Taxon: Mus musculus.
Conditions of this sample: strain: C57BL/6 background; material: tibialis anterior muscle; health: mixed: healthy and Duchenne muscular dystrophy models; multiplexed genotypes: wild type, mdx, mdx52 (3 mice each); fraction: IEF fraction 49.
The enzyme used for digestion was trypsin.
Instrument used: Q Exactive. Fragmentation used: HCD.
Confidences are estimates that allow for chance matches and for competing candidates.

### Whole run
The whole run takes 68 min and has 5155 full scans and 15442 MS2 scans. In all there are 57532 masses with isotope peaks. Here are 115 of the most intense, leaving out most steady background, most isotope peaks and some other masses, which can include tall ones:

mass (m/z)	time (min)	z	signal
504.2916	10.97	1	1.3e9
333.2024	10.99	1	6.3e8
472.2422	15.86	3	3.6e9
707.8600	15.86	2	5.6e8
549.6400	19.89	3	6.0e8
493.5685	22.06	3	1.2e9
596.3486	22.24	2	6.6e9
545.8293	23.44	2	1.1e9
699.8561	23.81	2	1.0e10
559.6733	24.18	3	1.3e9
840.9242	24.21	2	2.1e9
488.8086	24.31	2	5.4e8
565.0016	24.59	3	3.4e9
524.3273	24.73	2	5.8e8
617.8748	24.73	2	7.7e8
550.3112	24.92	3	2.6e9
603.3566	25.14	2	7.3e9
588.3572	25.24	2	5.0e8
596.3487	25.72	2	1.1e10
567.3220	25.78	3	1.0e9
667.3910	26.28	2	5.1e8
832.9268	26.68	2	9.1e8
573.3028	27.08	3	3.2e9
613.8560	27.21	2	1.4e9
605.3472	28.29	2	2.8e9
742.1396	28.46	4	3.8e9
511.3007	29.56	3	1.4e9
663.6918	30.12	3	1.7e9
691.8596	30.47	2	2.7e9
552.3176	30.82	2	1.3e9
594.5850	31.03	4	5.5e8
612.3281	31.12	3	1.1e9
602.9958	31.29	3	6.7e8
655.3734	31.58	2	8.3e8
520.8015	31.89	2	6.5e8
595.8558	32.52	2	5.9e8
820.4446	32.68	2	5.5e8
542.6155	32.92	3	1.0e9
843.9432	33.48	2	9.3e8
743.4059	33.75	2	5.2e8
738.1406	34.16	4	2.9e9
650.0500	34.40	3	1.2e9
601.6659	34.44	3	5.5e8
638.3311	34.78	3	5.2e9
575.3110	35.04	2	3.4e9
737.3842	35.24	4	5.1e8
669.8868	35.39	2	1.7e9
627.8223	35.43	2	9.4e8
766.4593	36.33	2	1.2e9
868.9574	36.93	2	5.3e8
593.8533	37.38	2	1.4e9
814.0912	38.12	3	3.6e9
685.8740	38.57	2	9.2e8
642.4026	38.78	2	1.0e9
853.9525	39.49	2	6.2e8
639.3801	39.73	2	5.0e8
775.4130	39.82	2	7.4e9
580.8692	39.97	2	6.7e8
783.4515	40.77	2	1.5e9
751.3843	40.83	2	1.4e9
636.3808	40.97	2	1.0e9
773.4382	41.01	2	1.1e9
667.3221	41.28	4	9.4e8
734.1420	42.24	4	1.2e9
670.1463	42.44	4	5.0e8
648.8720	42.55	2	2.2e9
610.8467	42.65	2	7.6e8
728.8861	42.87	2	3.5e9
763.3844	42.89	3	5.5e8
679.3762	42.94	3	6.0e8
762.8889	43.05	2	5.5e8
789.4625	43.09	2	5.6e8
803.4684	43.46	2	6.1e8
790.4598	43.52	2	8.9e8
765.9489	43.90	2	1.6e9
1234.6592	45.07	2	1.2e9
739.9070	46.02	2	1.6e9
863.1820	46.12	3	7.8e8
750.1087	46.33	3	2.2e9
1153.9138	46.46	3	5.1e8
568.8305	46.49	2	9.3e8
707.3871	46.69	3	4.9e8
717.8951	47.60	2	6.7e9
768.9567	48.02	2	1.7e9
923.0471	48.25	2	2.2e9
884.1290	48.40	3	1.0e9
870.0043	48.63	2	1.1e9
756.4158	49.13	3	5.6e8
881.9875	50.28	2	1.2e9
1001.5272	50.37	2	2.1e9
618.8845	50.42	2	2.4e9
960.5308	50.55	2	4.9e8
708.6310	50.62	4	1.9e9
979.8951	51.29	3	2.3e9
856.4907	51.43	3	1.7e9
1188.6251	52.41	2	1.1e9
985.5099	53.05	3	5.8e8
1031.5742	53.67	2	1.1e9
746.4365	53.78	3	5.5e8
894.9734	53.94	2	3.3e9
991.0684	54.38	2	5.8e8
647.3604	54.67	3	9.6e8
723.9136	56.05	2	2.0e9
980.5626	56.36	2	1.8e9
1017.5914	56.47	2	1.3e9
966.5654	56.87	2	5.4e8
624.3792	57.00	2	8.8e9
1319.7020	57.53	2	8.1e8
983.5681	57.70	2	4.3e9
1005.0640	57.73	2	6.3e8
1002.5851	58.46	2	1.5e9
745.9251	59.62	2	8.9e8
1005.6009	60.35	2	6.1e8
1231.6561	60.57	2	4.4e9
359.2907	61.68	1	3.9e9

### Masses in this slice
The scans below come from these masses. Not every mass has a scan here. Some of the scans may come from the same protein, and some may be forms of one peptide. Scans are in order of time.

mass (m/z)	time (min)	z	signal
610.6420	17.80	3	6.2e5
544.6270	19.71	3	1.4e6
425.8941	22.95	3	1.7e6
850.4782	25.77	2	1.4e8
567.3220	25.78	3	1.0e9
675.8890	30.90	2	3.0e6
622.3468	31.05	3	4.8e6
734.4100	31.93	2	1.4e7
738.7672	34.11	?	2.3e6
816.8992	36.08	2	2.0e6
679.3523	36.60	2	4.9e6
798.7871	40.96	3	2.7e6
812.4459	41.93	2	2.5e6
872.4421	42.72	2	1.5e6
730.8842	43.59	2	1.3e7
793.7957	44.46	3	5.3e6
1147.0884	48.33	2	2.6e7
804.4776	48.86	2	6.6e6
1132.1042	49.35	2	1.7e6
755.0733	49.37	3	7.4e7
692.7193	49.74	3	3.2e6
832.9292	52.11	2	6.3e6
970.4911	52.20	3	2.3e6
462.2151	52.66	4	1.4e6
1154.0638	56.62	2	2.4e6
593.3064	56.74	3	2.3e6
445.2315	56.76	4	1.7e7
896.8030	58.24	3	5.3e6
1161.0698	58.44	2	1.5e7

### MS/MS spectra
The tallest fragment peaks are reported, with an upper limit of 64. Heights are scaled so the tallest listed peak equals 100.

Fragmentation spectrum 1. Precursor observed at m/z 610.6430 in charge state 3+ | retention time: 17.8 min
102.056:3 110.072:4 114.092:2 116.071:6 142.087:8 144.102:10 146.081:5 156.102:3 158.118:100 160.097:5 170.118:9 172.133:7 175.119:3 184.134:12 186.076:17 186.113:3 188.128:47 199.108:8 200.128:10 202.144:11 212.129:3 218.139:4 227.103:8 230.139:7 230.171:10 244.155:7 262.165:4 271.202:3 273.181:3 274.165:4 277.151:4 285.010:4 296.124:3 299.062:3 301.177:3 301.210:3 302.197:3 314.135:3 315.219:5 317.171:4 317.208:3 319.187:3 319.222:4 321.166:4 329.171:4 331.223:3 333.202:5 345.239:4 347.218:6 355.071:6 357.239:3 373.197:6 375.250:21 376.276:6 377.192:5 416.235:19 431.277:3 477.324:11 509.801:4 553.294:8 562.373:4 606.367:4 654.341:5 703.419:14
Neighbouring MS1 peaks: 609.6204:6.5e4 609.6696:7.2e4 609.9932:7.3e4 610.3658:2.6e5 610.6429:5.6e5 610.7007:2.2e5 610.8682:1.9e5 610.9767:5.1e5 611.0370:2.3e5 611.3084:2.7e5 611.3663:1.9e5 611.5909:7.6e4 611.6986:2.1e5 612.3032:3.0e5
ID: (+229.16)-AN(+0.98)HTPESC(+57.02)PETK(+229.16) (confidence 90%)
Interpreted peaks:
| m/z | ion |
|---|---|
| 102.056 | imm(E) |
| 110.072 | imm(H) |
| 230.171 | cleaved tag |
| 277.151 | b(3)^2 |
| 301.210 | b(1) |
| 376.276 | y(1) |
| 416.235 | b(2) |
| 477.324 | y(2) |
| 553.294 | b(3) |
| 606.367 | y(3) |
| 654.341 | b(4) |
| 703.419 | y(4) |

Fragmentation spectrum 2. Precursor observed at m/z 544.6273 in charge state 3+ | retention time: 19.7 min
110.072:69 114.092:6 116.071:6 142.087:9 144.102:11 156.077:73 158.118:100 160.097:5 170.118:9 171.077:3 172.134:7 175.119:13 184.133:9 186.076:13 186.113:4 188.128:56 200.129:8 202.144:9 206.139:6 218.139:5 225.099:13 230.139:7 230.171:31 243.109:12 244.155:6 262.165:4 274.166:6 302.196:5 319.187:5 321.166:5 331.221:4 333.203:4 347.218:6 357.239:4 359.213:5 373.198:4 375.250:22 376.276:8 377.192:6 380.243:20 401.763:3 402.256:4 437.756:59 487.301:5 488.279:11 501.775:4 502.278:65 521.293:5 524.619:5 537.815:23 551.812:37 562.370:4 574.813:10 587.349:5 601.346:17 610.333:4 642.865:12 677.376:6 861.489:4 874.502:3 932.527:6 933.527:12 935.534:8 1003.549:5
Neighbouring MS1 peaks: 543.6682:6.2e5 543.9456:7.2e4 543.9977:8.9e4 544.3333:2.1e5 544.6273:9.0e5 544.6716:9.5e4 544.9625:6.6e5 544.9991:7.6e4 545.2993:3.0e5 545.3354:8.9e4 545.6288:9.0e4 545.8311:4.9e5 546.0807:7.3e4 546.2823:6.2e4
ID: (+229.16)-K(+229.16)GDDEVVTSSH (confidence 99%)
Interpreted peaks:
| m/z | ion |
|---|---|
| 110.072 | imm(H) |
| 156.077 | y(1) |
| 225.099 | y(2)-H2O |
| 230.171 | cleaved tag |
| 243.109 | y(2) |
| 380.243 | b(3)^2 |
| 437.756 | b(4)^2 |
| 502.278 | b(5)^2 |
| 551.812 | b(6)^2 |
| 601.346 | b(7)^2 |
| 642.865 | b(8)-H2O^2 |
| 874.502 | b(4) |
| 1003.549 | b(5) |

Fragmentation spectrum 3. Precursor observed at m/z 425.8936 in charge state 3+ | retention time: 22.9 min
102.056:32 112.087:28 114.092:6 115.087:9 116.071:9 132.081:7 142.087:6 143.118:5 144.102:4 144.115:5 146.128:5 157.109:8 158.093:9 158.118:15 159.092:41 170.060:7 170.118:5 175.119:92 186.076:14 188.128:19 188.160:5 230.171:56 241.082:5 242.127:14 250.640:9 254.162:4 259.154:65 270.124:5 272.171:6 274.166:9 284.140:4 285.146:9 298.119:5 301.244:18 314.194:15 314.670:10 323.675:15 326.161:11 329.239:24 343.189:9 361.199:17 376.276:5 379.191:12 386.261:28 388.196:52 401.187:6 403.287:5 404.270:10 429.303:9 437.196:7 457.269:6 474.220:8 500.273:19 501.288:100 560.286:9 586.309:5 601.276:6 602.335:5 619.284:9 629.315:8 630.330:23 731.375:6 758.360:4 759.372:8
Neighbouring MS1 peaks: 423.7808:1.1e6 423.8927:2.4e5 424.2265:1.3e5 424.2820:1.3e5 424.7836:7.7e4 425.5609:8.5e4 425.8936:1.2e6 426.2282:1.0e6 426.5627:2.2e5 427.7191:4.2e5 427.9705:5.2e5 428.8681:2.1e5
ID: (+229.16)-VGDEEWRR (confidence 99%)
Interpreted peaks:
| m/z | ion |
|---|---|
| 102.056 | imm(E) |
| 112.087 | imm(R-NH3) |
| 157.109 | y(1)-H2O |
| 158.093 | y(1)-NH3 |
| 159.092 | imm(W) |
| 175.119 | y(1) |
| 230.171 | cleaved tag |
| 250.640 | y(3)-NH3^2 |
| 259.154 | y(3)^2 |
| 301.244 | a(1) |
| 314.194 | y(2)-NH3 |
| 314.670 | y(4)-H2O^2 |
| 323.675 | y(4)^2 |
| 329.239 | b(1) |
| 343.189 | int(WR) |
| 379.191 | y(5)-H2O^2 |
| 386.261 | b(2) |
| 388.196 | y(5)^2 |
| 437.196 | y(6)-NH3^2 |
| 474.220 | y(7)^2 |
| 500.273 | y(3)-NH3 |
| 501.288 | b(3) |
| 601.276 | int(EEWR) |
| 602.335 | a(4) |
| 629.315 | y(4)-NH3 |
| 630.330 | b(4) |
| 731.375 | a(5) |
| 758.360 | y(5)-NH3 |
| 759.372 | b(5) |

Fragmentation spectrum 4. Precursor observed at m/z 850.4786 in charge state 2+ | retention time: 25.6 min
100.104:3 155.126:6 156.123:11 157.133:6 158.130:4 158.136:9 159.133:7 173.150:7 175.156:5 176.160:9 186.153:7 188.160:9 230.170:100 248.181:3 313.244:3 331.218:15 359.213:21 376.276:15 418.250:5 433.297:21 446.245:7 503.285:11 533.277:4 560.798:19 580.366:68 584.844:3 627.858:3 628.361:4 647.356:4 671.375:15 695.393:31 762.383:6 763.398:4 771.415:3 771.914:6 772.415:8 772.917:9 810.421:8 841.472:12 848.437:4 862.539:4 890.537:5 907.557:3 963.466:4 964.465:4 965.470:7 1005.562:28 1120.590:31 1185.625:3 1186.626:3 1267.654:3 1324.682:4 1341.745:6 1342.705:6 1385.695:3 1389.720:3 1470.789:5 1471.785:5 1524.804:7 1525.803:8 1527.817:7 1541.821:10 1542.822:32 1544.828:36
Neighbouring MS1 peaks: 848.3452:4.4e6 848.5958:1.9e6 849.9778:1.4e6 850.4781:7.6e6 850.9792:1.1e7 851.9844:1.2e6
ID: (+229.16)-ESSK(+229.16)DDFGK(+229.16) (confidence 99%)
Interpreted peaks:
| m/z | ion |
|---|---|
| 230.170 | cleaved tag |
| 331.218 | a(1) |
| 359.213 | b(1) |
| 376.276 | y(1) |
| 418.250 | a(2) |
| 433.297 | y(2) |
| 446.245 | b(2) |
| 503.285 | b(5)^2 |
| 533.277 | b(3) |
| 560.798 | b(6)^2 |
| 580.366 | y(3) |
| 627.858 | y(7)^2 |
| 628.361 | y(7)^2 isotope |
| 647.356 | int(SSK(+229.16)D) |
| 671.375 | y(8)^2 |
| 695.393 | y(4) |
| 810.421 | y(5) |
| 841.472 | p-H2O^2 |
| 862.539 | a(4) |
| 890.537 | b(4) |
| 1005.562 | b(5) |
| 1120.590 | b(6) |
| 1267.654 | b(7) |
| 1324.682 | b(8) |
| 1341.745 | y(8) |

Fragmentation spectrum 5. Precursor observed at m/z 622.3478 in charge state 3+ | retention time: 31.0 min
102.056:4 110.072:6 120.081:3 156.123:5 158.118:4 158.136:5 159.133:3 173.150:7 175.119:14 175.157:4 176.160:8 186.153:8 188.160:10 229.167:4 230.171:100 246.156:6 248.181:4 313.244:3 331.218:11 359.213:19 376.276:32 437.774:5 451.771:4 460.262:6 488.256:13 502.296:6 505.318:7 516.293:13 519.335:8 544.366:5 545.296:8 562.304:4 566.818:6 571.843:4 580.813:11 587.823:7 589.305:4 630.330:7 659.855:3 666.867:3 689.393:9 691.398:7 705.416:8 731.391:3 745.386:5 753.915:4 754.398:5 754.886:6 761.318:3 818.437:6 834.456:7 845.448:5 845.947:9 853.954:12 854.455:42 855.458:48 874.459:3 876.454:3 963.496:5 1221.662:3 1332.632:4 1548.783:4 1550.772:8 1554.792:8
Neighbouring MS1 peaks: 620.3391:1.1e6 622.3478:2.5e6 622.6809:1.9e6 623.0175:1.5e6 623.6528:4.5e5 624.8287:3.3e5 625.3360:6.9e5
ID: (+229.16)-EEGK(+229.16)EE(+14.02)WEK(+229.16) (confidence 50%) or (+229.16)-EEGK(+229.16)EEWE(+14.02)K(+229.16) (confidence 35%)
The fragments leave the site open.
Interpreted peaks (top candidate):
| m/z | ion |
|---|---|
| 102.056 | imm(E) |
| 230.171 | cleaved tag |
| 331.218 | a(1) |
| 359.213 | b(1) |
| 376.276 | y(1) |
| 451.771 | b(4)^2 |
| 460.262 | a(2) |
| 488.256 | b(2) |
| 505.318 | y(2) |
| 516.293 | b(5)^2 |
| 587.823 | b(6)^2 |
| 689.393 | y(7)^2 |
| 691.398 | y(3) |
| 745.386 | b(8)^2 |
| 753.915 | y(8)^2 |
| 834.456 | y(4) |
| 963.496 | y(5) |

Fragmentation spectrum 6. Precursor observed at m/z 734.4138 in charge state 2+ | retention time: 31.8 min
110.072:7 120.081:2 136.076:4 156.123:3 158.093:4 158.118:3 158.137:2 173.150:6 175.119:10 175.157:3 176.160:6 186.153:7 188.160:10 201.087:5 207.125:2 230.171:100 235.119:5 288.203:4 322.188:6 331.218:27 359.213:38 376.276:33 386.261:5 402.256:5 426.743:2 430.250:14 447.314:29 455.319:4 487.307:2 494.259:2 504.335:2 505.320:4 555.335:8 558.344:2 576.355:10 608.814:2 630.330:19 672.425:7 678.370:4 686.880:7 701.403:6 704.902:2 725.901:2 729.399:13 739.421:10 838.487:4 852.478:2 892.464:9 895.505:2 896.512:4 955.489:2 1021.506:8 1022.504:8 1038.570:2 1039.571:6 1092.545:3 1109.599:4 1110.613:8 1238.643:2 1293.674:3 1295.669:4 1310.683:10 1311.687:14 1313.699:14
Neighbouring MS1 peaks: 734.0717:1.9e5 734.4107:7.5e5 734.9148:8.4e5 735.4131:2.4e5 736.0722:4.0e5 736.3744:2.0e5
ID: (+229.16)-EAE(+14.02)GVYEAK(+229.16) (confidence 90%)
Interpreted peaks:
| m/z | ion |
|---|---|
| 136.076 | imm(Y) |
| 201.087 | int(E(+14.02)G) |
| 230.171 | cleaved tag |
| 331.218 | a(1) |
| 359.213 | b(1) |
| 376.276 | y(1) |
| 402.256 | a(2) |
| 430.250 | b(2) |
| 447.314 | y(2) |
| 558.344 | y(3)-H2O |
| 576.355 | y(3) |
| 630.330 | b(4) |
| 701.403 | a(5) |
| 725.901 | p-NH3^2 |
| 729.399 | b(5) |
| 739.421 | y(4) |
| 838.487 | y(5) |
| 892.464 | b(6) |
| 895.505 | y(6) |
| 1021.506 | b(7) |
| 1022.504 | b(7) isotope |
| 1038.570 | y(7) |
| 1092.545 | b(8) |
| 1109.599 | y(8) |

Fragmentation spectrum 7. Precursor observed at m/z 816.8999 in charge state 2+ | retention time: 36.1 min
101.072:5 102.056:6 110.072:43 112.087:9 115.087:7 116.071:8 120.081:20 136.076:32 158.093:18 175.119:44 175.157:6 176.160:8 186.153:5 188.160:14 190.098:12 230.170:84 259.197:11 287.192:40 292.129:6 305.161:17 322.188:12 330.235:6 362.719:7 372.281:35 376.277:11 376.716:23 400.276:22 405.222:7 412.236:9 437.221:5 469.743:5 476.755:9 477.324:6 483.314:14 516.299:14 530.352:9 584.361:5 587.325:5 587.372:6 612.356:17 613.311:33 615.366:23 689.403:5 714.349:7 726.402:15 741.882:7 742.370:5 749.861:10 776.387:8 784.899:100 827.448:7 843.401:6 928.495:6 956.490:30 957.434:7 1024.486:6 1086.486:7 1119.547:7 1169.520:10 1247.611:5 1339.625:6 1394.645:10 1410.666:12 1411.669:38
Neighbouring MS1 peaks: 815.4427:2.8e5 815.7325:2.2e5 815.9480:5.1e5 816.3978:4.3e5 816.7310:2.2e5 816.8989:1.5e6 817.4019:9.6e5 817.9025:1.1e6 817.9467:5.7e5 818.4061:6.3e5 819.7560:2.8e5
ID: (+229.16)-GLM(+15.99)ENTEYQFR (confidence 99%)
Interpreted peaks:
| m/z | ion |
|---|---|
| 101.072 | imm(Q) |
| 102.056 | imm(E) |
| 112.087 | imm(R-NH3) |
| 120.081 | imm(F) |
| 136.076 | imm(Y) |
| 158.093 | y(1)-NH3 |
| 175.119 | y(1) |
| 230.170 | cleaved tag |
| 259.197 | a(1) |
| 287.192 | b(1) |
| 305.161 | y(2)-NH3 |
| 322.188 | y(2) |
| 372.281 | a(2) |
| 400.276 | b(2) |
| 483.314 | b(3)-CH4SO |
| 612.356 | b(4)-CH4SO |
| 613.311 | y(4) |
| 726.402 | b(5)-CH4SO |
| 784.899 | p-CH4SO^2 |
| 827.448 | b(6)-CH4SO |
| 843.401 | y(6) |
| 956.490 | b(7)-CH4SO |
| 1086.486 | y(8) |
| 1119.547 | b(8)-CH4SO |
| 1169.520 | y(9)-CH4SO |
| 1247.611 | b(9)-CH4SO |

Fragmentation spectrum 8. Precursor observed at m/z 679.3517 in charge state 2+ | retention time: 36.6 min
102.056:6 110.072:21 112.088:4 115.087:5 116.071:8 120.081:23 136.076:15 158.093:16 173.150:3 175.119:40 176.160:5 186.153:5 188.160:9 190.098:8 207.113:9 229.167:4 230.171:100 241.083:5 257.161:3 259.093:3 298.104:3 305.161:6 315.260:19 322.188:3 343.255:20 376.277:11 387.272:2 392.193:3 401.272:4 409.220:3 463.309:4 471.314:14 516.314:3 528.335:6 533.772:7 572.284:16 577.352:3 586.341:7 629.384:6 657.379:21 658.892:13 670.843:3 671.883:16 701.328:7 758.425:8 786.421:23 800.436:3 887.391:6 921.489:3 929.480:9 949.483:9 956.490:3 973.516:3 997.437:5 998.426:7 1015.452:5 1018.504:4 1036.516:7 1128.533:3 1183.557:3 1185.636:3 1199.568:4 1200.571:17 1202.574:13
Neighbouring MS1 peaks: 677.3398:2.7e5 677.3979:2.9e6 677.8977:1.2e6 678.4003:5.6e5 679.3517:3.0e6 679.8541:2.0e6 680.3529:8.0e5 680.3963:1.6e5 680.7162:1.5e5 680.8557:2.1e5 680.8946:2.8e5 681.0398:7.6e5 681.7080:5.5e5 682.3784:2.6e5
ID: (+229.16)-IQGEEYSFR (confidence 99%)
Interpreted peaks:
| m/z | ion |
|---|---|
| 102.056 | imm(E) |
| 112.088 | imm(R-NH3) |
| 120.081 | imm(F) |
| 136.076 | imm(Y) |
| 158.093 | y(1)-NH3 |
| 175.119 | y(1) |
| 230.171 | cleaved tag |
| 241.083 | int(EE-H2O) |
| 259.093 | int(EE) |
| 305.161 | y(2)-NH3 |
| 315.260 | a(1) |
| 322.188 | y(2) |
| 343.255 | b(1) |
| 392.193 | y(3)-NH3 |
| 409.220 | y(3) |
| 471.314 | b(2) |
| 528.335 | b(3) |
| 572.284 | y(4) |
| 629.384 | a(4) |
| 657.379 | b(4) |
| 670.843 | p-NH3^2 |
| 701.328 | y(5) |
| 758.425 | a(5) |
| 786.421 | b(5) |
| 887.391 | y(7) |
| 921.489 | a(6) |
| 949.483 | b(6) |
| 997.437 | y(8)-H2O |
| 998.426 | y(8)-NH3 |
| 1015.452 | y(8) |
| 1018.504 | b(7)-H2O |
| 1036.516 | b(7) |

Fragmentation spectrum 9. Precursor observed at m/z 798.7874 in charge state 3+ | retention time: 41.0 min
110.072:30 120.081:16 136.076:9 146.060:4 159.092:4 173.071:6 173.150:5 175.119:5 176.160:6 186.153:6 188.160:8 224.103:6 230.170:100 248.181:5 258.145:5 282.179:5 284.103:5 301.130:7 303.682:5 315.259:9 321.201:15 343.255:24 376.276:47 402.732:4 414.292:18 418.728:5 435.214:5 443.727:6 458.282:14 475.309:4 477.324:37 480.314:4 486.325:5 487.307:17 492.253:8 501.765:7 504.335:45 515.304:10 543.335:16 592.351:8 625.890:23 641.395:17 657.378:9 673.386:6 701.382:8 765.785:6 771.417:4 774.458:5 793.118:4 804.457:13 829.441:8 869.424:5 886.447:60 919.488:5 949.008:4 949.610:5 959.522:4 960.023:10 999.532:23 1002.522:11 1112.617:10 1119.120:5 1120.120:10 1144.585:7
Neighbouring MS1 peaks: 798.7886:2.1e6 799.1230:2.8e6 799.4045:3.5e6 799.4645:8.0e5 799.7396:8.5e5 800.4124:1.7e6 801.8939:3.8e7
ID: (+229.16)-K(+100.02)GWQTVDTTVK(+229.16)DTK(+229.16) (confidence 90%)
Interpreted peaks:
| m/z | ion |
|---|---|
| 159.092 | imm(W) |
| 230.170 | cleaved tag |
| 376.276 | y(1) |
| 458.282 | b(1) |
| 475.309 | y(4)^2 |
| 477.324 | y(2) |
| 487.307 | a(2) |
| 515.304 | b(2) |
| 592.351 | y(3) |
| 625.890 | y(7)^2 |
| 673.386 | a(3) |
| 701.382 | b(3) |
| 774.458 | y(10)-H2O^2 |
| 793.118 | p-NH3^3 |
| 829.441 | b(4) |
| 949.610 | y(4) |
| 959.522 | b(12)^2 |
| 960.023 | b(12)^2 isotope |
| 1144.585 | b(7) |

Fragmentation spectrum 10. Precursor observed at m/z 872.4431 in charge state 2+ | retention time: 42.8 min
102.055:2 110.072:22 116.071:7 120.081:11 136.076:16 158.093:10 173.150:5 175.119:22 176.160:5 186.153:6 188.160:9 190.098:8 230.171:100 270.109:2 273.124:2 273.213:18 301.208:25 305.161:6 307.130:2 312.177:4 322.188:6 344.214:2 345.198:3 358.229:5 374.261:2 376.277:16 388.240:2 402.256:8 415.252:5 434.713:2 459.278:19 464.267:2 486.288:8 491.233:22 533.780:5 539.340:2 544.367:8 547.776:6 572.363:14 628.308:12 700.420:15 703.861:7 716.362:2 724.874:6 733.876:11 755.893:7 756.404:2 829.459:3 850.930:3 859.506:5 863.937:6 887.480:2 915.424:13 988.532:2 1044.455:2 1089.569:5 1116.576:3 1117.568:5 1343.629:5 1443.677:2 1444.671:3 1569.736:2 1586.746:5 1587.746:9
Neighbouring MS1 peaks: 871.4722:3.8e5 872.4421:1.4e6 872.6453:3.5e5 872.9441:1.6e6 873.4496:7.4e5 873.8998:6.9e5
ID: (+229.16)-ATGLQEGTEYE(+14.02)FR (confidence 90%)
Interpreted peaks:
| m/z | ion |
|---|---|
| 102.055 | imm(E) |
| 120.081 | imm(F) |
| 136.076 | imm(Y) |
| 158.093 | y(1)-NH3 |
| 175.119 | y(1) |
| 230.171 | cleaved tag |
| 273.213 | a(1) |
| 301.208 | b(1) |
| 305.161 | y(2)-NH3 |
| 322.188 | y(2) |
| 374.261 | a(2) |
| 402.256 | b(2) |
| 459.278 | b(3) |
| 544.367 | a(4) |
| 572.363 | b(4) |
| 628.308 | y(4) |
| 700.420 | b(5) |
| 829.459 | b(6) |
| 863.937 | p-NH3^2 |
| 915.424 | y(7) |
| 1116.576 | b(9) |
| 1443.677 | y(12) |
| 1444.671 | y(12) isotope |

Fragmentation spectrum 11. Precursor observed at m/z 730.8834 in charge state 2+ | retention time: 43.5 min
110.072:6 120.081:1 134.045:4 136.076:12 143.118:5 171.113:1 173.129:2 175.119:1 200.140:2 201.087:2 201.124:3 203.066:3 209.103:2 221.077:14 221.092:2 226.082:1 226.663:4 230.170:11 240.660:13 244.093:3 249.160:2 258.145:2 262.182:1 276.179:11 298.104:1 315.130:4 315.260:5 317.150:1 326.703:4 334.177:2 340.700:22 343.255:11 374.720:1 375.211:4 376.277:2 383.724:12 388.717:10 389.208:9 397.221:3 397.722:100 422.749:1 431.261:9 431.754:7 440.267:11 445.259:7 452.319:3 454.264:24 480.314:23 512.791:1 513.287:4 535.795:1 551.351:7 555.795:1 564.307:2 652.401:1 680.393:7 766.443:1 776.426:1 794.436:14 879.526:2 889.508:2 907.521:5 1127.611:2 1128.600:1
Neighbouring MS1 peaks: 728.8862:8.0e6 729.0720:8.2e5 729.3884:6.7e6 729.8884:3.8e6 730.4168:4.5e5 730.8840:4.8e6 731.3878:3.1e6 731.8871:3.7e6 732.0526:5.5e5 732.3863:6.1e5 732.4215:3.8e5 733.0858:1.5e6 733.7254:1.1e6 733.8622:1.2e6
ID: (+229.16)-IHAENLYGISD (confidence 99%)
Interpreted peaks:
| m/z | ion |
|---|---|
| 110.072 | imm(H) |
| 134.045 | y(1) |
| 136.076 | imm(Y) |
| 143.118 | int(GI-CO) |
| 171.113 | int(GI) |
| 173.129 | int(IS-CO) |
| 201.087 | int(AE) |
| 201.124 | int(IS) |
| 203.066 | y(2)-H2O |
| 209.103 | int(HA) |
| 221.077 | y(2) |
| 221.092 | int(YG) |
| 226.082 | int(EN-H2O) |
| 230.170 | cleaved tag |
| 244.093 | int(EN) |
| 258.145 | int(GIS) |
| 315.130 | int(AEN) |
| 315.260 | a(1) |
| 334.177 | int(LYG) |
| 343.255 | b(1) |
| 388.717 | b(5)-H2O^2 |
| 389.208 | b(5)-NH3^2 |
| 397.722 | b(5)^2 |
| 445.259 | b(6)-H2O^2 |
| 452.319 | a(2) |
| 454.264 | b(6)^2 |
| 480.314 | b(2) |
| 535.795 | b(7)^2 |
| 551.351 | b(3) |
| 555.795 | b(8)-NH3^2 |
| 564.307 | b(8)^2 |
| 652.401 | a(4) |
| 680.393 | b(4) |
| 766.443 | a(5) |
| 776.426 | b(5)-H2O |
| 794.436 | b(5) |
| 879.526 | a(6) |
| 889.508 | b(6)-H2O |
| 907.521 | b(6) |
| 1127.611 | b(8) |

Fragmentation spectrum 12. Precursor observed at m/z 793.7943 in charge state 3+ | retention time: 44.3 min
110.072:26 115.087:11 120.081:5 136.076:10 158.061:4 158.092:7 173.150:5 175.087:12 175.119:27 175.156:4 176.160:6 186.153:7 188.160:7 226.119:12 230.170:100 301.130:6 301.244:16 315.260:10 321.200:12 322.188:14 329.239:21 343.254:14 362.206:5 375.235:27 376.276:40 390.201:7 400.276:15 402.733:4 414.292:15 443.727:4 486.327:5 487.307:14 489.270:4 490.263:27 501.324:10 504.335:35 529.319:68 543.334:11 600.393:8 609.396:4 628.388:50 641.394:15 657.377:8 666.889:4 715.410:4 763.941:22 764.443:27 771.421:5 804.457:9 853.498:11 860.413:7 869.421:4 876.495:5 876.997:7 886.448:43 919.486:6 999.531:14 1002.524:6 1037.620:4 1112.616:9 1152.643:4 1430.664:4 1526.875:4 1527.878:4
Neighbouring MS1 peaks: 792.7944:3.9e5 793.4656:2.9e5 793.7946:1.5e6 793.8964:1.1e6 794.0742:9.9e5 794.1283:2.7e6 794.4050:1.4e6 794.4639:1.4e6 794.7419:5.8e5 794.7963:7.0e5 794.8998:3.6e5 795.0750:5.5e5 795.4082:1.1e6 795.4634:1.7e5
ID: (+229.16)-VAEVPQPPGK(+229.16)ITVDDVTR (confidence 99%)
Interpreted peaks:
| m/z | ion |
|---|---|
| 158.092 | y(1)-NH3 |
| 175.119 | y(1) |
| 230.170 | cleaved tag |
| 301.244 | a(1) |
| 329.239 | b(1) |
| 375.235 | y(3) |
| 400.276 | b(2) |
| 490.263 | y(4) |
| 501.324 | a(3) |
| 529.319 | b(3) |
| 600.393 | a(4) |
| 609.396 | int(PPGK(+229.16)) |
| 628.388 | b(4) |
| 666.889 | y(10)^2 |
| 715.410 | y(11)^2 |
| 763.941 | y(12)^2 |
| 764.443 | y(12)^2 isotope |
| 853.498 | b(6) |
| 876.495 | y(14)^2 |
| 876.997 | y(14)^2 isotope |
| 1526.875 | y(12) |
| 1527.878 | y(12) isotope |

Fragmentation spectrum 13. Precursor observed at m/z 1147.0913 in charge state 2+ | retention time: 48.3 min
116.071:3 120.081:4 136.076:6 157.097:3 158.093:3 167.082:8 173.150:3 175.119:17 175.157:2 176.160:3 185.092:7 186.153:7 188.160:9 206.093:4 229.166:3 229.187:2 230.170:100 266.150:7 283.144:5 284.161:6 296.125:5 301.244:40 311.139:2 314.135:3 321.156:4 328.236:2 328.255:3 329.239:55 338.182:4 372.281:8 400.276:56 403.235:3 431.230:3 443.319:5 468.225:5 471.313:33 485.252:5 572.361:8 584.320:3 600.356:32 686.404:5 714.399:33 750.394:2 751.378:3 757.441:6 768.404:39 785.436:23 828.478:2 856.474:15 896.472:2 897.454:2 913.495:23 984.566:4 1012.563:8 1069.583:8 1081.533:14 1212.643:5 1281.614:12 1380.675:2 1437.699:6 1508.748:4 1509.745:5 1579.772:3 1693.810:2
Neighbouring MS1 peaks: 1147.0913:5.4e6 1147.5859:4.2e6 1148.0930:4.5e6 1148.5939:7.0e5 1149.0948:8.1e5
ID: (+229.16)-VAAENAAGVGE(+14.02)PSEPSVFYR (confidence 90%)
Interpreted peaks:
| m/z | ion |
|---|---|
| 120.081 | imm(F) |
| 136.076 | imm(Y) |
| 157.097 | int(GV) |
| 158.093 | y(1)-NH3 |
| 167.082 | int(PS-H2O) |
| 175.119 | y(1) |
| 185.092 | int(PS) |
| 230.170 | cleaved tag |
| 266.150 | int(PSV-H2O) |
| 283.144 | int(FY-CO) |
| 284.161 | int(PSV) |
| 296.125 | int(PSE-H2O) |
| 301.244 | a(1) |
| 311.139 | int(FY) |
| 314.135 | int(PSE) |
| 321.156 | y(2)-NH3 |
| 329.239 | b(1) |
| 338.182 | y(2) |
| 372.281 | a(2) |
| 400.276 | b(2) |
| 431.230 | int(PSVF) |
| 443.319 | a(3) |
| 468.225 | y(3)-NH3 |
| 471.313 | b(3) |
| 485.252 | y(3) |
| 572.361 | a(4) |
| 584.320 | y(4) |
| 600.356 | b(4) |
| 686.404 | a(5) |
| 714.399 | b(5) |
| 750.394 | y(6)-H2O |
| 751.378 | y(6)-NH3 |
| 757.441 | a(6) |
| 768.404 | y(6) |
| 785.436 | b(6) |
| 828.478 | a(7) |
| 856.474 | b(7) |
| 896.472 | b(8)-NH3 |
| 897.454 | y(7) |
| 913.495 | b(8) |
| 984.566 | a(9) |
| 1012.563 | b(9) |
| 1069.583 | b(10) |
| 1081.533 | y(9) |
| 1212.643 | b(11) |
| 1281.614 | y(11) |
| 1380.675 | y(12) |
| 1437.699 | y(13) |
| 1508.748 | y(14) |
| 1509.745 | y(14) isotope |
| 1579.772 | y(15) |
| 1693.810 | y(16) |

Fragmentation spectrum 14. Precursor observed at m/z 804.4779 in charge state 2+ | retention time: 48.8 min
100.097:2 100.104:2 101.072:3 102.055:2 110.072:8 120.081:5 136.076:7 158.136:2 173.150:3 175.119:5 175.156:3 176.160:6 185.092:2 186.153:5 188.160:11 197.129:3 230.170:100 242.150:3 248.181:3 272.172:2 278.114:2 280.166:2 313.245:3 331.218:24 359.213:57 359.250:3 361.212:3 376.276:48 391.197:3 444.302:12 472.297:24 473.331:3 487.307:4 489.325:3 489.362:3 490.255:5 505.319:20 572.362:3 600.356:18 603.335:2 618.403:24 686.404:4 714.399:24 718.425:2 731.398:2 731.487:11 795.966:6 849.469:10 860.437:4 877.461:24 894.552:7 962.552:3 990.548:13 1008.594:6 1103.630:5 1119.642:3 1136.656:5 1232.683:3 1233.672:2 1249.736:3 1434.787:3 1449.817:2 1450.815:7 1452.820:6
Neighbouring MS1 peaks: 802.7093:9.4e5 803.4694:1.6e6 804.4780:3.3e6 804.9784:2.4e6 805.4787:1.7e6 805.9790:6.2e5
ID: (+229.16)-EIQNYILEK(+229.16) (confidence 99%)
Interpreted peaks:
| m/z | ion |
|---|---|
| 101.072 | imm(Q) |
| 102.055 | imm(E) |
| 136.076 | imm(Y) |
| 230.170 | cleaved tag |
| 242.150 | int(IQ) |
| 278.114 | int(NY) |
| 331.218 | a(1) |
| 359.213 | b(1) |
| 359.250 | y(1)-NH3 |
| 376.276 | y(1) |
| 391.197 | int(NYI) |
| 444.302 | a(2) |
| 472.297 | b(2) |
| 487.307 | y(2)-H2O |
| 505.319 | y(2) |
| 572.362 | a(3) |
| 600.356 | b(3) |
| 618.403 | y(3) |
| 686.404 | a(4) |
| 714.399 | b(4) |
| 731.487 | y(4) |
| 795.966 | p-NH3^2 |
| 849.469 | a(5) |
| 860.437 | b(5)-NH3 |
| 877.461 | b(5) |
| 894.552 | y(5) |
| 962.552 | a(6) |
| 990.548 | b(6) |
| 1008.594 | y(6) |
| 1103.630 | b(7) |
| 1136.656 | y(7) |
| 1232.683 | b(8) |
| 1249.736 | y(8) |

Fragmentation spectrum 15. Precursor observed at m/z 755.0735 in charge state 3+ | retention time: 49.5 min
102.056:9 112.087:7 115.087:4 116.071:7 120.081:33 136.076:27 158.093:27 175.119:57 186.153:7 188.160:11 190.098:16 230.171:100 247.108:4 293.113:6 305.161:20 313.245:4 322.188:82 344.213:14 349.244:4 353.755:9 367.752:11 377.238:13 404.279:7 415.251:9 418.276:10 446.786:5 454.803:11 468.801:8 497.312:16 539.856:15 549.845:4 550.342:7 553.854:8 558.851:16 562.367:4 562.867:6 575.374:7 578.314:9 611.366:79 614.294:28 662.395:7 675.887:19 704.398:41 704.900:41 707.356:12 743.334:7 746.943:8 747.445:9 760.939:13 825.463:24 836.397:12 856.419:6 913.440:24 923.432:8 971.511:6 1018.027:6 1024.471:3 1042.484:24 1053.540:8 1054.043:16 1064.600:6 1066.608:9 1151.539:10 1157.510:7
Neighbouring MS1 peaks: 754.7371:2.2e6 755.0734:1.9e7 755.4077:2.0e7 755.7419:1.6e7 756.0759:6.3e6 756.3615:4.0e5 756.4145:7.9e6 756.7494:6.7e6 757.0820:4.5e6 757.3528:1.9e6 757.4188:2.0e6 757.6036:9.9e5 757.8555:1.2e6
ID: (+229.16)-FK(+229.16)TTGLDEGLEYEFR (confidence 99%)
Interpreted peaks:
| m/z | ion |
|---|---|
| 102.056 | imm(E) |
| 112.087 | imm(R-NH3) |
| 120.081 | imm(F) |
| 136.076 | imm(Y) |
| 158.093 | y(1)-NH3 |
| 175.119 | y(1) |
| 230.171 | cleaved tag |
| 293.113 | int(EY) |
| 305.161 | y(2)-NH3 |
| 322.188 | y(2) |
| 349.244 | a(1) |
| 367.752 | b(2)^2 |
| 377.238 | b(1) |
| 418.276 | b(3)^2 |
| 468.801 | b(4)^2 |
| 497.312 | b(5)^2 |
| 553.854 | b(6)^2 |
| 611.366 | b(7)^2 |
| 614.294 | y(4) |
| 675.887 | b(8)^2 |
| 704.398 | b(9)^2 |
| 704.900 | b(9)^2 isotope |
| 743.334 | y(5) |
| 760.939 | b(10)^2 |
| 825.463 | b(11)^2 |
| 856.419 | y(6) |
| 913.440 | y(7) |
| 971.511 | b(13)^2 |
| 1024.471 | y(8)-H2O |
| 1042.484 | y(8) |
| 1157.510 | y(9) |

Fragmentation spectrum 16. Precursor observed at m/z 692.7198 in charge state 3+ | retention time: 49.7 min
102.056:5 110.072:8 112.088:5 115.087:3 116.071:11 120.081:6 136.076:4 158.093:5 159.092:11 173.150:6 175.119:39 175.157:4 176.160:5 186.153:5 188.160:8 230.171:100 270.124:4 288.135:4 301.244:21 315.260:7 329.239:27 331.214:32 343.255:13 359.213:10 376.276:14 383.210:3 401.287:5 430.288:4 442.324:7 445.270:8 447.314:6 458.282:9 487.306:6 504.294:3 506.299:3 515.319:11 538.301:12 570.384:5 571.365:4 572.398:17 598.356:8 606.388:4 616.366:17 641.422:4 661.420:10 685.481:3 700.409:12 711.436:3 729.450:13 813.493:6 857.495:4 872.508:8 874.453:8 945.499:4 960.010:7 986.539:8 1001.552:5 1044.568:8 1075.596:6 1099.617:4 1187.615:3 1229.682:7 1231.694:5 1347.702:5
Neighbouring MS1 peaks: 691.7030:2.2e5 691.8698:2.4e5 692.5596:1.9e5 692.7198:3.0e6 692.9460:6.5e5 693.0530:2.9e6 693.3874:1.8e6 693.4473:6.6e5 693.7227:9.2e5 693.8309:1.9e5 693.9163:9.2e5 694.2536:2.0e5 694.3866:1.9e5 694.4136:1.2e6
ID: (+229.16)-VWTIE(+14.02)EGELDK(+229.16)ER (confidence 80%) or (+229.16)-VWTIEE(+14.02)GELDK(+229.16)ER (confidence 10%)
The fragments leave the site open.
Interpreted peaks (top candidate):
| m/z | ion |
|---|---|
| 102.056 | imm(E) |
| 112.088 | imm(R-NH3) |
| 158.093 | y(1)-NH3 |
| 159.092 | imm(W) |
| 175.119 | y(1) |
| 230.171 | cleaved tag |
| 270.124 | int(WT-H2O) |
| 288.135 | int(WT) |
| 301.244 | a(1) |
| 329.239 | b(1) |
| 331.214 | y(3)^2 |
| 445.270 | y(5)^2 |
| 487.306 | int(K(+229.16)E) |
| 515.319 | b(2) |
| 538.301 | y(7)^2 |
| 598.356 | b(3)-H2O |
| 616.366 | b(3) |
| 661.420 | y(3) |
| 711.436 | b(4)-H2O |
| 729.450 | b(4) |
| 872.508 | b(5) |
| 874.453 | y(12)^2 |
| 1001.552 | b(6) |
| 1075.596 | y(7) |
| 1187.615 | b(8) |
| 1347.702 | y(9) |

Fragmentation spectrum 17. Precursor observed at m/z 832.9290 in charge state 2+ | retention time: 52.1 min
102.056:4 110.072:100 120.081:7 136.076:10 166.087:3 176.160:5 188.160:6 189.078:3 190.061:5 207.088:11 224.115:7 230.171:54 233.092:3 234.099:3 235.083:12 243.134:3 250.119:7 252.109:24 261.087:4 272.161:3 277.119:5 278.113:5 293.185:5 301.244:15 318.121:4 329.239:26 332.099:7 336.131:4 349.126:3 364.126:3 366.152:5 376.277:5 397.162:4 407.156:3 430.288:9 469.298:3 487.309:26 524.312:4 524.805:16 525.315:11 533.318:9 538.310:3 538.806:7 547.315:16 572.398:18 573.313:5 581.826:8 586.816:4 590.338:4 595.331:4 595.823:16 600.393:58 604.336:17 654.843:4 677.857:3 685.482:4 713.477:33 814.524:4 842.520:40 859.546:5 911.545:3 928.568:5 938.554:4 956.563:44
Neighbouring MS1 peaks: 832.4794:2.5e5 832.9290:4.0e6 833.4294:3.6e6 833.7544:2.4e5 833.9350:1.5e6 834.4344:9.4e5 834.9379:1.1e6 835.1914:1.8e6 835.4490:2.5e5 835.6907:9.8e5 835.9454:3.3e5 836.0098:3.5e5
ID: (+229.16)-VTGLLENHNYEF (confidence 99%)
Interpreted peaks:
| m/z | ion |
|---|---|
| 102.056 | imm(E) |
| 110.072 | imm(H) |
| 120.081 | imm(F) |
| 136.076 | imm(Y) |
| 166.087 | y(1) |
| 224.115 | int(NH-CO) |
| 230.171 | cleaved tag |
| 243.134 | int(LE) |
| 250.119 | int(NY-CO) |
| 252.109 | int(NH) |
| 272.161 | int(TGL) |
| 277.119 | y(2)-H2O |
| 278.113 | int(NY) |
| 301.244 | a(1) |
| 329.239 | b(1) |
| 366.152 | int(NHN) |
| 407.156 | int(NYE) |
| 430.288 | b(2) |
| 469.298 | b(3)-H2O |
| 487.309 | b(3) |
| 538.310 | b(8)-H2O^2 |
| 538.806 | b(8)-NH3^2 |
| 547.315 | b(8)^2 |
| 572.398 | a(4) |
| 595.331 | b(9)-H2O^2 |
| 595.823 | b(9)-NH3^2 |
| 600.393 | b(4) |
| 604.336 | b(9)^2 |
| 685.482 | a(5) |
| 713.477 | b(5) |
| 814.524 | a(6) |
| 842.520 | b(6) |
| 928.568 | a(7) |
| 938.554 | b(7)-H2O |
| 956.563 | b(7) |

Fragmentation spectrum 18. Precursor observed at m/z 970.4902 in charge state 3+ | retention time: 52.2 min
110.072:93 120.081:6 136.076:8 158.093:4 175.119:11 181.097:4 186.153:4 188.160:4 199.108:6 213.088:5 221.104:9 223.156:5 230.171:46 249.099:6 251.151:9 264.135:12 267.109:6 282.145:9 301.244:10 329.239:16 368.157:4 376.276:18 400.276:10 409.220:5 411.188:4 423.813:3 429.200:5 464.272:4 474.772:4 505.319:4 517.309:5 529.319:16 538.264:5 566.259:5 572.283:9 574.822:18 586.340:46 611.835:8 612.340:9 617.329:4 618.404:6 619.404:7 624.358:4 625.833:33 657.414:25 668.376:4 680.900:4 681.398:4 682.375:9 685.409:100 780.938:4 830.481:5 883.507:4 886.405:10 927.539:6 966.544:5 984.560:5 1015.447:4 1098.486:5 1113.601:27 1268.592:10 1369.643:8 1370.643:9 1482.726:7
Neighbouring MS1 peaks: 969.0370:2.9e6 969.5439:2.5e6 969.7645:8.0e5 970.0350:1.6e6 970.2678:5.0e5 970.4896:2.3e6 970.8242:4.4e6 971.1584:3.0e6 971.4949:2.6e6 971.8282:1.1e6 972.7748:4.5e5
ID: (+229.16)-VAEGVPTTEHLLTGLM(+15.99)EGQEYSFR (confidence 99%)
Interpreted peaks:
| m/z | ion |
|---|---|
| 110.072 | imm(H) |
| 120.081 | imm(F) |
| 136.076 | imm(Y) |
| 158.093 | y(1)-NH3 |
| 175.119 | y(1) |
| 181.097 | int(PT-H2O) |
| 199.108 | int(PT) |
| 223.156 | int(HL-CO) |
| 230.171 | cleaved tag |
| 249.099 | int(EH-H2O) |
| 251.151 | int(HL) |
| 267.109 | int(EH) |
| 301.244 | a(1) |
| 329.239 | b(1) |
| 368.157 | int(TEH) |
| 400.276 | b(2) |
| 409.220 | y(3) |
| 429.200 | int(PTTE) |
| 529.319 | b(3) |
| 566.259 | int(PTTEH) |
| 572.283 | y(4) |
| 586.340 | b(4) |
| 625.833 | b(10)^2 |
| 657.414 | a(5) |
| 682.375 | b(11)^2 |
| 685.409 | b(5) |
| 883.507 | b(7) |
| 886.405 | y(7) |
| 966.544 | b(8)-H2O |
| 984.560 | b(8) |
| 1015.447 | y(8) |
| 1098.486 | y(9)-CH4SO |
| 1113.601 | b(9) |
| 1268.592 | y(11)-CH4SO |
| 1369.643 | y(12)-CH4SO |
| 1370.643 | y(12)-CH4SO isotope |
| 1482.726 | y(13)-CH4SO |

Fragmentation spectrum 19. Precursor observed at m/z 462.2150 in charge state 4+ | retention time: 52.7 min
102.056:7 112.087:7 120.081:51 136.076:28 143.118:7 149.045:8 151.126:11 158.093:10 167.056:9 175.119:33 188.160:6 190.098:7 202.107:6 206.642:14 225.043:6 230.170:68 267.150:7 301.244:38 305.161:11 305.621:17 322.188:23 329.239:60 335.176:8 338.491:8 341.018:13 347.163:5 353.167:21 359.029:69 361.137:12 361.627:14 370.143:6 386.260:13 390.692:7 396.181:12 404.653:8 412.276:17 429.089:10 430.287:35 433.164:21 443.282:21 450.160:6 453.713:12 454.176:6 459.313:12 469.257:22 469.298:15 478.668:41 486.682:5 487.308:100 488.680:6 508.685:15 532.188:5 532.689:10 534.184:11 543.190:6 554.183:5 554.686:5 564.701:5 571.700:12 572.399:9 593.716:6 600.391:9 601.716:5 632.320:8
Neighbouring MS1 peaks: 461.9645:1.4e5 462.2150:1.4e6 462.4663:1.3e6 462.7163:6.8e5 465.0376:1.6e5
ID: (+229.16)-VTGLTEGC(+57.02)EYFFR and a calcium ion in place of two protons (+37.947 Da), position not fixed by the fragments (confidence 90%)
Interpreted peaks:
| m/z | ion |
|---|---|
| 102.056 | imm(E) |
| 112.087 | imm(R-NH3) |
| 120.081 | imm(F) |
| 136.076 | imm(Y) |
| 158.093 | y(1)-NH3 |
| 175.119 | y(1) |
| 230.170 | cleaved tag |
| 301.244 | a(1) |
| 305.161 | y(2)-NH3 |
| 322.188 | y(2) |
| 329.239 | b(1) |
| 412.276 | b(2)-H2O |
| 430.287 | b(2) |
| 459.313 | a(3) |
| 469.257 | y(3) |
| 469.298 | b(3)-H2O |
| 487.308 | b(3) |
| 508.685 | y(7)^2 |
| 572.399 | a(4) |
| 600.391 | b(4) |
| 632.320 | y(4) |

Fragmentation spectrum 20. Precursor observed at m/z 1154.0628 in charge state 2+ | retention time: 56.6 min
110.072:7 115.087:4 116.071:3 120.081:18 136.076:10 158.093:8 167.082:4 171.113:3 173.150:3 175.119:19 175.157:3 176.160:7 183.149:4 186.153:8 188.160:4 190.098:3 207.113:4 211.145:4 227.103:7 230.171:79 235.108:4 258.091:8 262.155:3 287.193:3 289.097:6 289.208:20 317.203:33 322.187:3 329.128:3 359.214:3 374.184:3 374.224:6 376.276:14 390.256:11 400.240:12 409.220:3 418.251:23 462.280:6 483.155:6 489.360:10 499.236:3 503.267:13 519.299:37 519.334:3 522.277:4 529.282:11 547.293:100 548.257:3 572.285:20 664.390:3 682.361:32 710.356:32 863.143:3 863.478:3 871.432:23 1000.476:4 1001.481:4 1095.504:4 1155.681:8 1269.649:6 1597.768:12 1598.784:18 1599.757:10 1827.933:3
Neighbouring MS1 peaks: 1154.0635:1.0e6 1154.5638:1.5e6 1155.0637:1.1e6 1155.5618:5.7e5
ID: (+229.16)-STEYPC(+57.02)AGLVEGLEYSFR (confidence 99%)
Interpreted peaks:
| m/z | ion |
|---|---|
| 120.081 | imm(F) |
| 136.076 | imm(Y) |
| 158.093 | y(1)-NH3 |
| 171.113 | int(GL) |
| 175.119 | y(1) |
| 207.113 | int(SF-CO) |
| 230.171 | cleaved tag |
| 235.108 | int(SF) |
| 258.091 | int(PC(+57.02)) |
| 289.097 | int(C(+57.02)AG) |
| 289.208 | a(1) |
| 317.203 | b(1) |
| 322.187 | y(2) |
| 329.128 | int(PC(+57.02)A) |
| 390.256 | a(2) |
| 400.240 | b(2)-H2O |
| 409.220 | y(3) |
| 418.251 | b(2) |
| 499.236 | int(PC(+57.02)AGL) |
| 519.299 | a(3) |
| 529.282 | b(3)-H2O |
| 547.293 | b(3) |
| 572.285 | y(4) |
| 682.361 | a(4) |
| 710.356 | b(4) |
| 871.432 | y(7) |
| 1000.476 | y(8) |
| 1001.481 | y(8) isotope |
| 1095.504 | b(8) |
| 1269.649 | y(11) |
| 1597.768 | y(14) |
| 1598.784 | y(14) isotope |

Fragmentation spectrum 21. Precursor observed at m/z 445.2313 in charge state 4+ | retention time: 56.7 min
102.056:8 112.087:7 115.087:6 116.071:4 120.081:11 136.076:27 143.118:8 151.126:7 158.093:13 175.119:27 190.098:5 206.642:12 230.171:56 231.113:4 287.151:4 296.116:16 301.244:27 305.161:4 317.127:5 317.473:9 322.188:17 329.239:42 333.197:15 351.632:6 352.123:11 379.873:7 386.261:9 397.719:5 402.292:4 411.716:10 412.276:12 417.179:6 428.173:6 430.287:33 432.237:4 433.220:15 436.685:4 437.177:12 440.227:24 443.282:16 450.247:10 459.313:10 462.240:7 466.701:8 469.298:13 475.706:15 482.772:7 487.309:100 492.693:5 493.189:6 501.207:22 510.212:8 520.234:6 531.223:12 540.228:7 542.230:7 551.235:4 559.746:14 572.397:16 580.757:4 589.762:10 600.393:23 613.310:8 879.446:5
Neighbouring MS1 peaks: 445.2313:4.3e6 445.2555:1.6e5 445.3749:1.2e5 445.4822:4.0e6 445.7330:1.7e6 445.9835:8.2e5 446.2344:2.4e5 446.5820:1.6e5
ID: (+229.16)-VTGLYEGNTYEFR (confidence 98%)
Interpreted peaks:
| m/z | ion |
|---|---|
| 102.056 | imm(E) |
| 112.087 | imm(R-NH3) |
| 120.081 | imm(F) |
| 136.076 | imm(Y) |
| 158.093 | y(1)-NH3 |
| 175.119 | y(1) |
| 230.171 | cleaved tag |
| 301.244 | a(1) |
| 305.161 | y(2)-NH3 |
| 322.188 | y(2) |
| 329.239 | b(1) |
| 402.292 | a(2) |
| 412.276 | b(2)-H2O |
| 430.287 | b(2) |
| 433.220 | y(3)-H2O |
| 459.313 | a(3) |
| 469.298 | b(3)-H2O |
| 487.309 | b(3) |
| 572.397 | a(4) |
| 580.757 | y(9)-H2O^2 |
| 589.762 | y(9)^2 |
| 600.393 | b(4) |

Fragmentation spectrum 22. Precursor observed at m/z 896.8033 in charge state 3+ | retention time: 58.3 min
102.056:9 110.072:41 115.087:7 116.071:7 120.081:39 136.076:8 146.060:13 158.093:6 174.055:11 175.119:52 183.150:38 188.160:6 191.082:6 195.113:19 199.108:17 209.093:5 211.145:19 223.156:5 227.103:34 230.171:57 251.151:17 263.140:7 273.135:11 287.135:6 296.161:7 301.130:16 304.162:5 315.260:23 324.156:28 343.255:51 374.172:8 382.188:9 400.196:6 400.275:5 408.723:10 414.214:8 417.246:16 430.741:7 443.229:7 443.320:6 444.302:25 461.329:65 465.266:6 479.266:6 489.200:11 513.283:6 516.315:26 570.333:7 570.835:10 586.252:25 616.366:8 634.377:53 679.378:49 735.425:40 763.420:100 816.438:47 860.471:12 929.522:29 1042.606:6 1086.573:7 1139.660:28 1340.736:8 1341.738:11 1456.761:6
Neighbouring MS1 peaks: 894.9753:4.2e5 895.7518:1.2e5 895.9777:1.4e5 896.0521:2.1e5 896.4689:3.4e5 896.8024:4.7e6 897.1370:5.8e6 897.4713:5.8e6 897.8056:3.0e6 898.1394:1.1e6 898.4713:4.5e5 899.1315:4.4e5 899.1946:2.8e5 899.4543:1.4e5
ID: (+229.16)-LTW(+3.99)EPPEFDGGSPILHYVLER (confidence 90%)
Interpreted peaks:
| m/z | ion |
|---|---|
| 102.056 | imm(E) |
| 110.072 | imm(H) |
| 120.081 | imm(F) |
| 136.076 | imm(Y) |
| 158.093 | y(1)-NH3 |
| 175.119 | y(1) |
| 183.150 | int(PI-CO) |
| 195.113 | int(PP) |
| 199.108 | int(EP-CO) |
| 209.093 | int(EP-H2O) |
| 211.145 | int(PI) |
| 223.156 | int(LH-CO) |
| 227.103 | int(EP) |
| 230.171 | cleaved tag |
| 251.151 | int(LH) |
| 263.140 | int(YV) |
| 273.135 | int(HY-CO) |
| 287.135 | y(2)-NH3 |
| 301.130 | int(HY) |
| 304.162 | y(2) |
| 315.260 | a(1) |
| 324.156 | int(EPP) |
| 343.255 | b(1) |
| 374.172 | int(PEF) |
| 400.196 | int(HYV) |
| 408.723 | y(6)^2 |
| 414.214 | int(LHY) |
| 417.246 | y(3) |
| 444.302 | b(2) |
| 465.266 | y(7)^2 |
| 489.200 | int(PEFD) |
| 513.283 | int(LHYV) |
| 516.315 | y(4) |
| 570.333 | y(9)^2 |
| 570.835 | y(9)^2 isotope |
| 586.252 | int(PPEFD) |
| 616.366 | b(3)-H2O |
| 634.377 | b(3) |
| 679.378 | y(5) |
| 735.425 | a(4) |
| 763.420 | b(4) |
| 816.438 | y(6) |
| 860.471 | b(5) |
| 929.522 | y(7) |
| 1042.606 | y(8) |
| 1086.573 | b(7) |
| 1139.660 | y(9) |
| 1340.736 | y(12) |
| 1341.738 | y(12) isotope |

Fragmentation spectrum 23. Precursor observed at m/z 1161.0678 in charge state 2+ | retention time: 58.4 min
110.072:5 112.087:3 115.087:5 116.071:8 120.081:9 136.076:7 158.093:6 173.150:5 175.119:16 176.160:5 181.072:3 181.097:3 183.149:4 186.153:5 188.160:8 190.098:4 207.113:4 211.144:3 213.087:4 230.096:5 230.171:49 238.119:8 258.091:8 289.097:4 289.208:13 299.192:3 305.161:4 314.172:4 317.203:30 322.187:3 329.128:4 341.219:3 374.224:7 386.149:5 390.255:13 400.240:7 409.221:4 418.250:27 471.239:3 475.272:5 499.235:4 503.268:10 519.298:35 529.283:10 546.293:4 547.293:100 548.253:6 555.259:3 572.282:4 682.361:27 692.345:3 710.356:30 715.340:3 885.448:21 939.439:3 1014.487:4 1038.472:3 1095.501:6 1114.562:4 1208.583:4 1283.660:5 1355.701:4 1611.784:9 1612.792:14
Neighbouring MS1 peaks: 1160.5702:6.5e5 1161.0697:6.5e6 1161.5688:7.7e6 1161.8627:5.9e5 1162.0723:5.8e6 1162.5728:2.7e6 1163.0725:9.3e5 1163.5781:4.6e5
Relative to scan 20, this peptide measures about 14.01 Da heavier. The peaks in common include scan 20's b(2), b(3), b(4), b(8), y(1), y(2), y(3) and y(4). Moved by the same mass: scan 20's y(7) to 885.448, y(8) to 1014.487, y(11) to 1283.660, y(14) to 1611.784.
ID: (+229.16)-STEYPC(+57.02)AGLVEGLE(+14.02)YSFR (confidence 90%)
Interpreted peaks:
| m/z | ion |
|---|---|
| 112.087 | imm(R-NH3) |
| 120.081 | imm(F) |
| 136.076 | imm(Y) |
| 158.093 | y(1)-NH3 |
| 175.119 | y(1) |
| 230.096 | int(PC(+57.02)-CO) |
| 230.171 | cleaved tag |
| 258.091 | int(PC(+57.02)) |
| 289.097 | int(C(+57.02)AG) |
| 289.208 | a(1) |
| 305.161 | y(2)-NH3 |
| 314.172 | int(GLE(+14.02)) |
| 317.203 | b(1) |
| 322.187 | y(2) |
| 329.128 | int(PC(+57.02)A) |
| 341.219 | int(AGLV) |
| 386.149 | int(PC(+57.02)AG) |
| 390.255 | a(2) |
| 400.240 | b(2)-H2O |
| 409.221 | y(3) |
| 418.250 | b(2) |
| 499.235 | int(PC(+57.02)AGL) |
| 519.298 | a(3) |
| 529.283 | b(3)-H2O |
| 547.293 | b(3) |
| 555.259 | y(4)-NH3 |
| 572.282 | y(4) |
| 682.361 | a(4) |
| 692.345 | b(4)-H2O |
| 710.356 | b(4) |
| 715.340 | y(5) |
| 885.448 | y(7) |
| 1014.487 | y(8) |
| 1038.472 | b(7) |
| 1095.501 | b(8) |
| 1208.583 | b(9) |
| 1283.660 | y(11) |
| 1611.784 | y(14) |
| 1612.792 | y(14) isotope |

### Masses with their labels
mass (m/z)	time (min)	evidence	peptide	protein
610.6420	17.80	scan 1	(+229.16)-AN(+0.98)HTPESC(+57.02)PETK(+229.16)	Ttn
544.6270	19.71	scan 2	(+229.16)-K(+229.16)GDDEVVTSSH	Ttn
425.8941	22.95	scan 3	(+229.16)-VGDEEWRR	Ttn
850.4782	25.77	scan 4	(+229.16)-ESSK(+229.16)DDFGK(+229.16)	Ttn
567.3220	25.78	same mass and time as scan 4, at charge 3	(+229.16)-ESSK(+229.16)DDFGK(+229.16)	Ttn
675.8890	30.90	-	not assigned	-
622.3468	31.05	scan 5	(+229.16)-EEGK(+229.16)EE(+14.02)WEK(+229.16) (site uncertain)	Ttn
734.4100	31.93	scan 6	(+229.16)-EAE(+14.02)GVYEAK(+229.16)	Ttn
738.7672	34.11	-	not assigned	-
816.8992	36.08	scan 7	(+229.16)-GLM(+15.99)ENTEYQFR	Ttn
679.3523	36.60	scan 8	(+229.16)-IQGEEYSFR	Ttn
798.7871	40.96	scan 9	(+229.16)-K(+100.02)GWQTVDTTVK(+229.16)DTK(+229.16)	Ttn
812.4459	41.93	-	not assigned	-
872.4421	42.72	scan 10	(+229.16)-ATGLQEGTEYE(+14.02)FR	Ttn
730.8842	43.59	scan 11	(+229.16)-IHAENLYGISD	Ttn
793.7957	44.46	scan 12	(+229.16)-VAEVPQPPGK(+229.16)ITVDDVTR	Ttn
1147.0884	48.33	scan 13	(+229.16)-VAAENAAGVGE(+14.02)PSEPSVFYR	Ttn
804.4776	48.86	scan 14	(+229.16)-EIQNYILEK(+229.16)	Ttn
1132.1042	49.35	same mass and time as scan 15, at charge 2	(+229.16)-FK(+229.16)TTGLDEGLEYEFR	Ttn
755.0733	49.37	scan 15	(+229.16)-FK(+229.16)TTGLDEGLEYEFR	Ttn
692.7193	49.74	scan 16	(+229.16)-VWTIE(+14.02)EGELDK(+229.16)ER (site uncertain)	Ttn
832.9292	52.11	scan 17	(+229.16)-VTGLLENHNYEF	Ttn
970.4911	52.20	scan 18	(+229.16)-VAEGVPTTEHLLTGLM(+15.99)EGQEYSFR	Ttn
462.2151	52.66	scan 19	(+229.16)-VTGLTEGC(+57.02)EYFFR with a calcium ion in place of two protons (+37.947 Da); the site is not settled	Ttn
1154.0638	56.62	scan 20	(+229.16)-STEYPC(+57.02)AGLVEGLEYSFR	Ttn
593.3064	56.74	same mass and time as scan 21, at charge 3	(+229.16)-VTGLYEGNTYEFR	Ttn
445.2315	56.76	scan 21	(+229.16)-VTGLYEGNTYEFR	Ttn
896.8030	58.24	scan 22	(+229.16)-LTW(+3.99)EPPEFDGGSPILHYVLER	Ttn
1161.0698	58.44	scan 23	(+229.16)-STEYPC(+57.02)AGLVEGLE(+14.02)YSFR	Ttn

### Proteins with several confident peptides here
- Scans 1, 2, 3, 4, 5, 6, 7, 8, 9, 10, 11, 12, 13, 14, 15, 16, 17, 18, 19, 20, 21, 22 and 23: 22 peptides of Titin (Ttn, A2ASS6). These scans cover residues 15822-15845, 15917-15930, 16287-16307, 16926-16938, 18250-18258, 18775-18785, 18943-18962, 19553-19565, 20116-20124, 20675-20683, 20723-20733, 20937-20954, 21338-21350, 21442-21452, 22717-22729, 23901-23909, 24587-24598, 24916-24933, 26162-26170, 26353-26367 and 26765-26784 of its 35213 residues.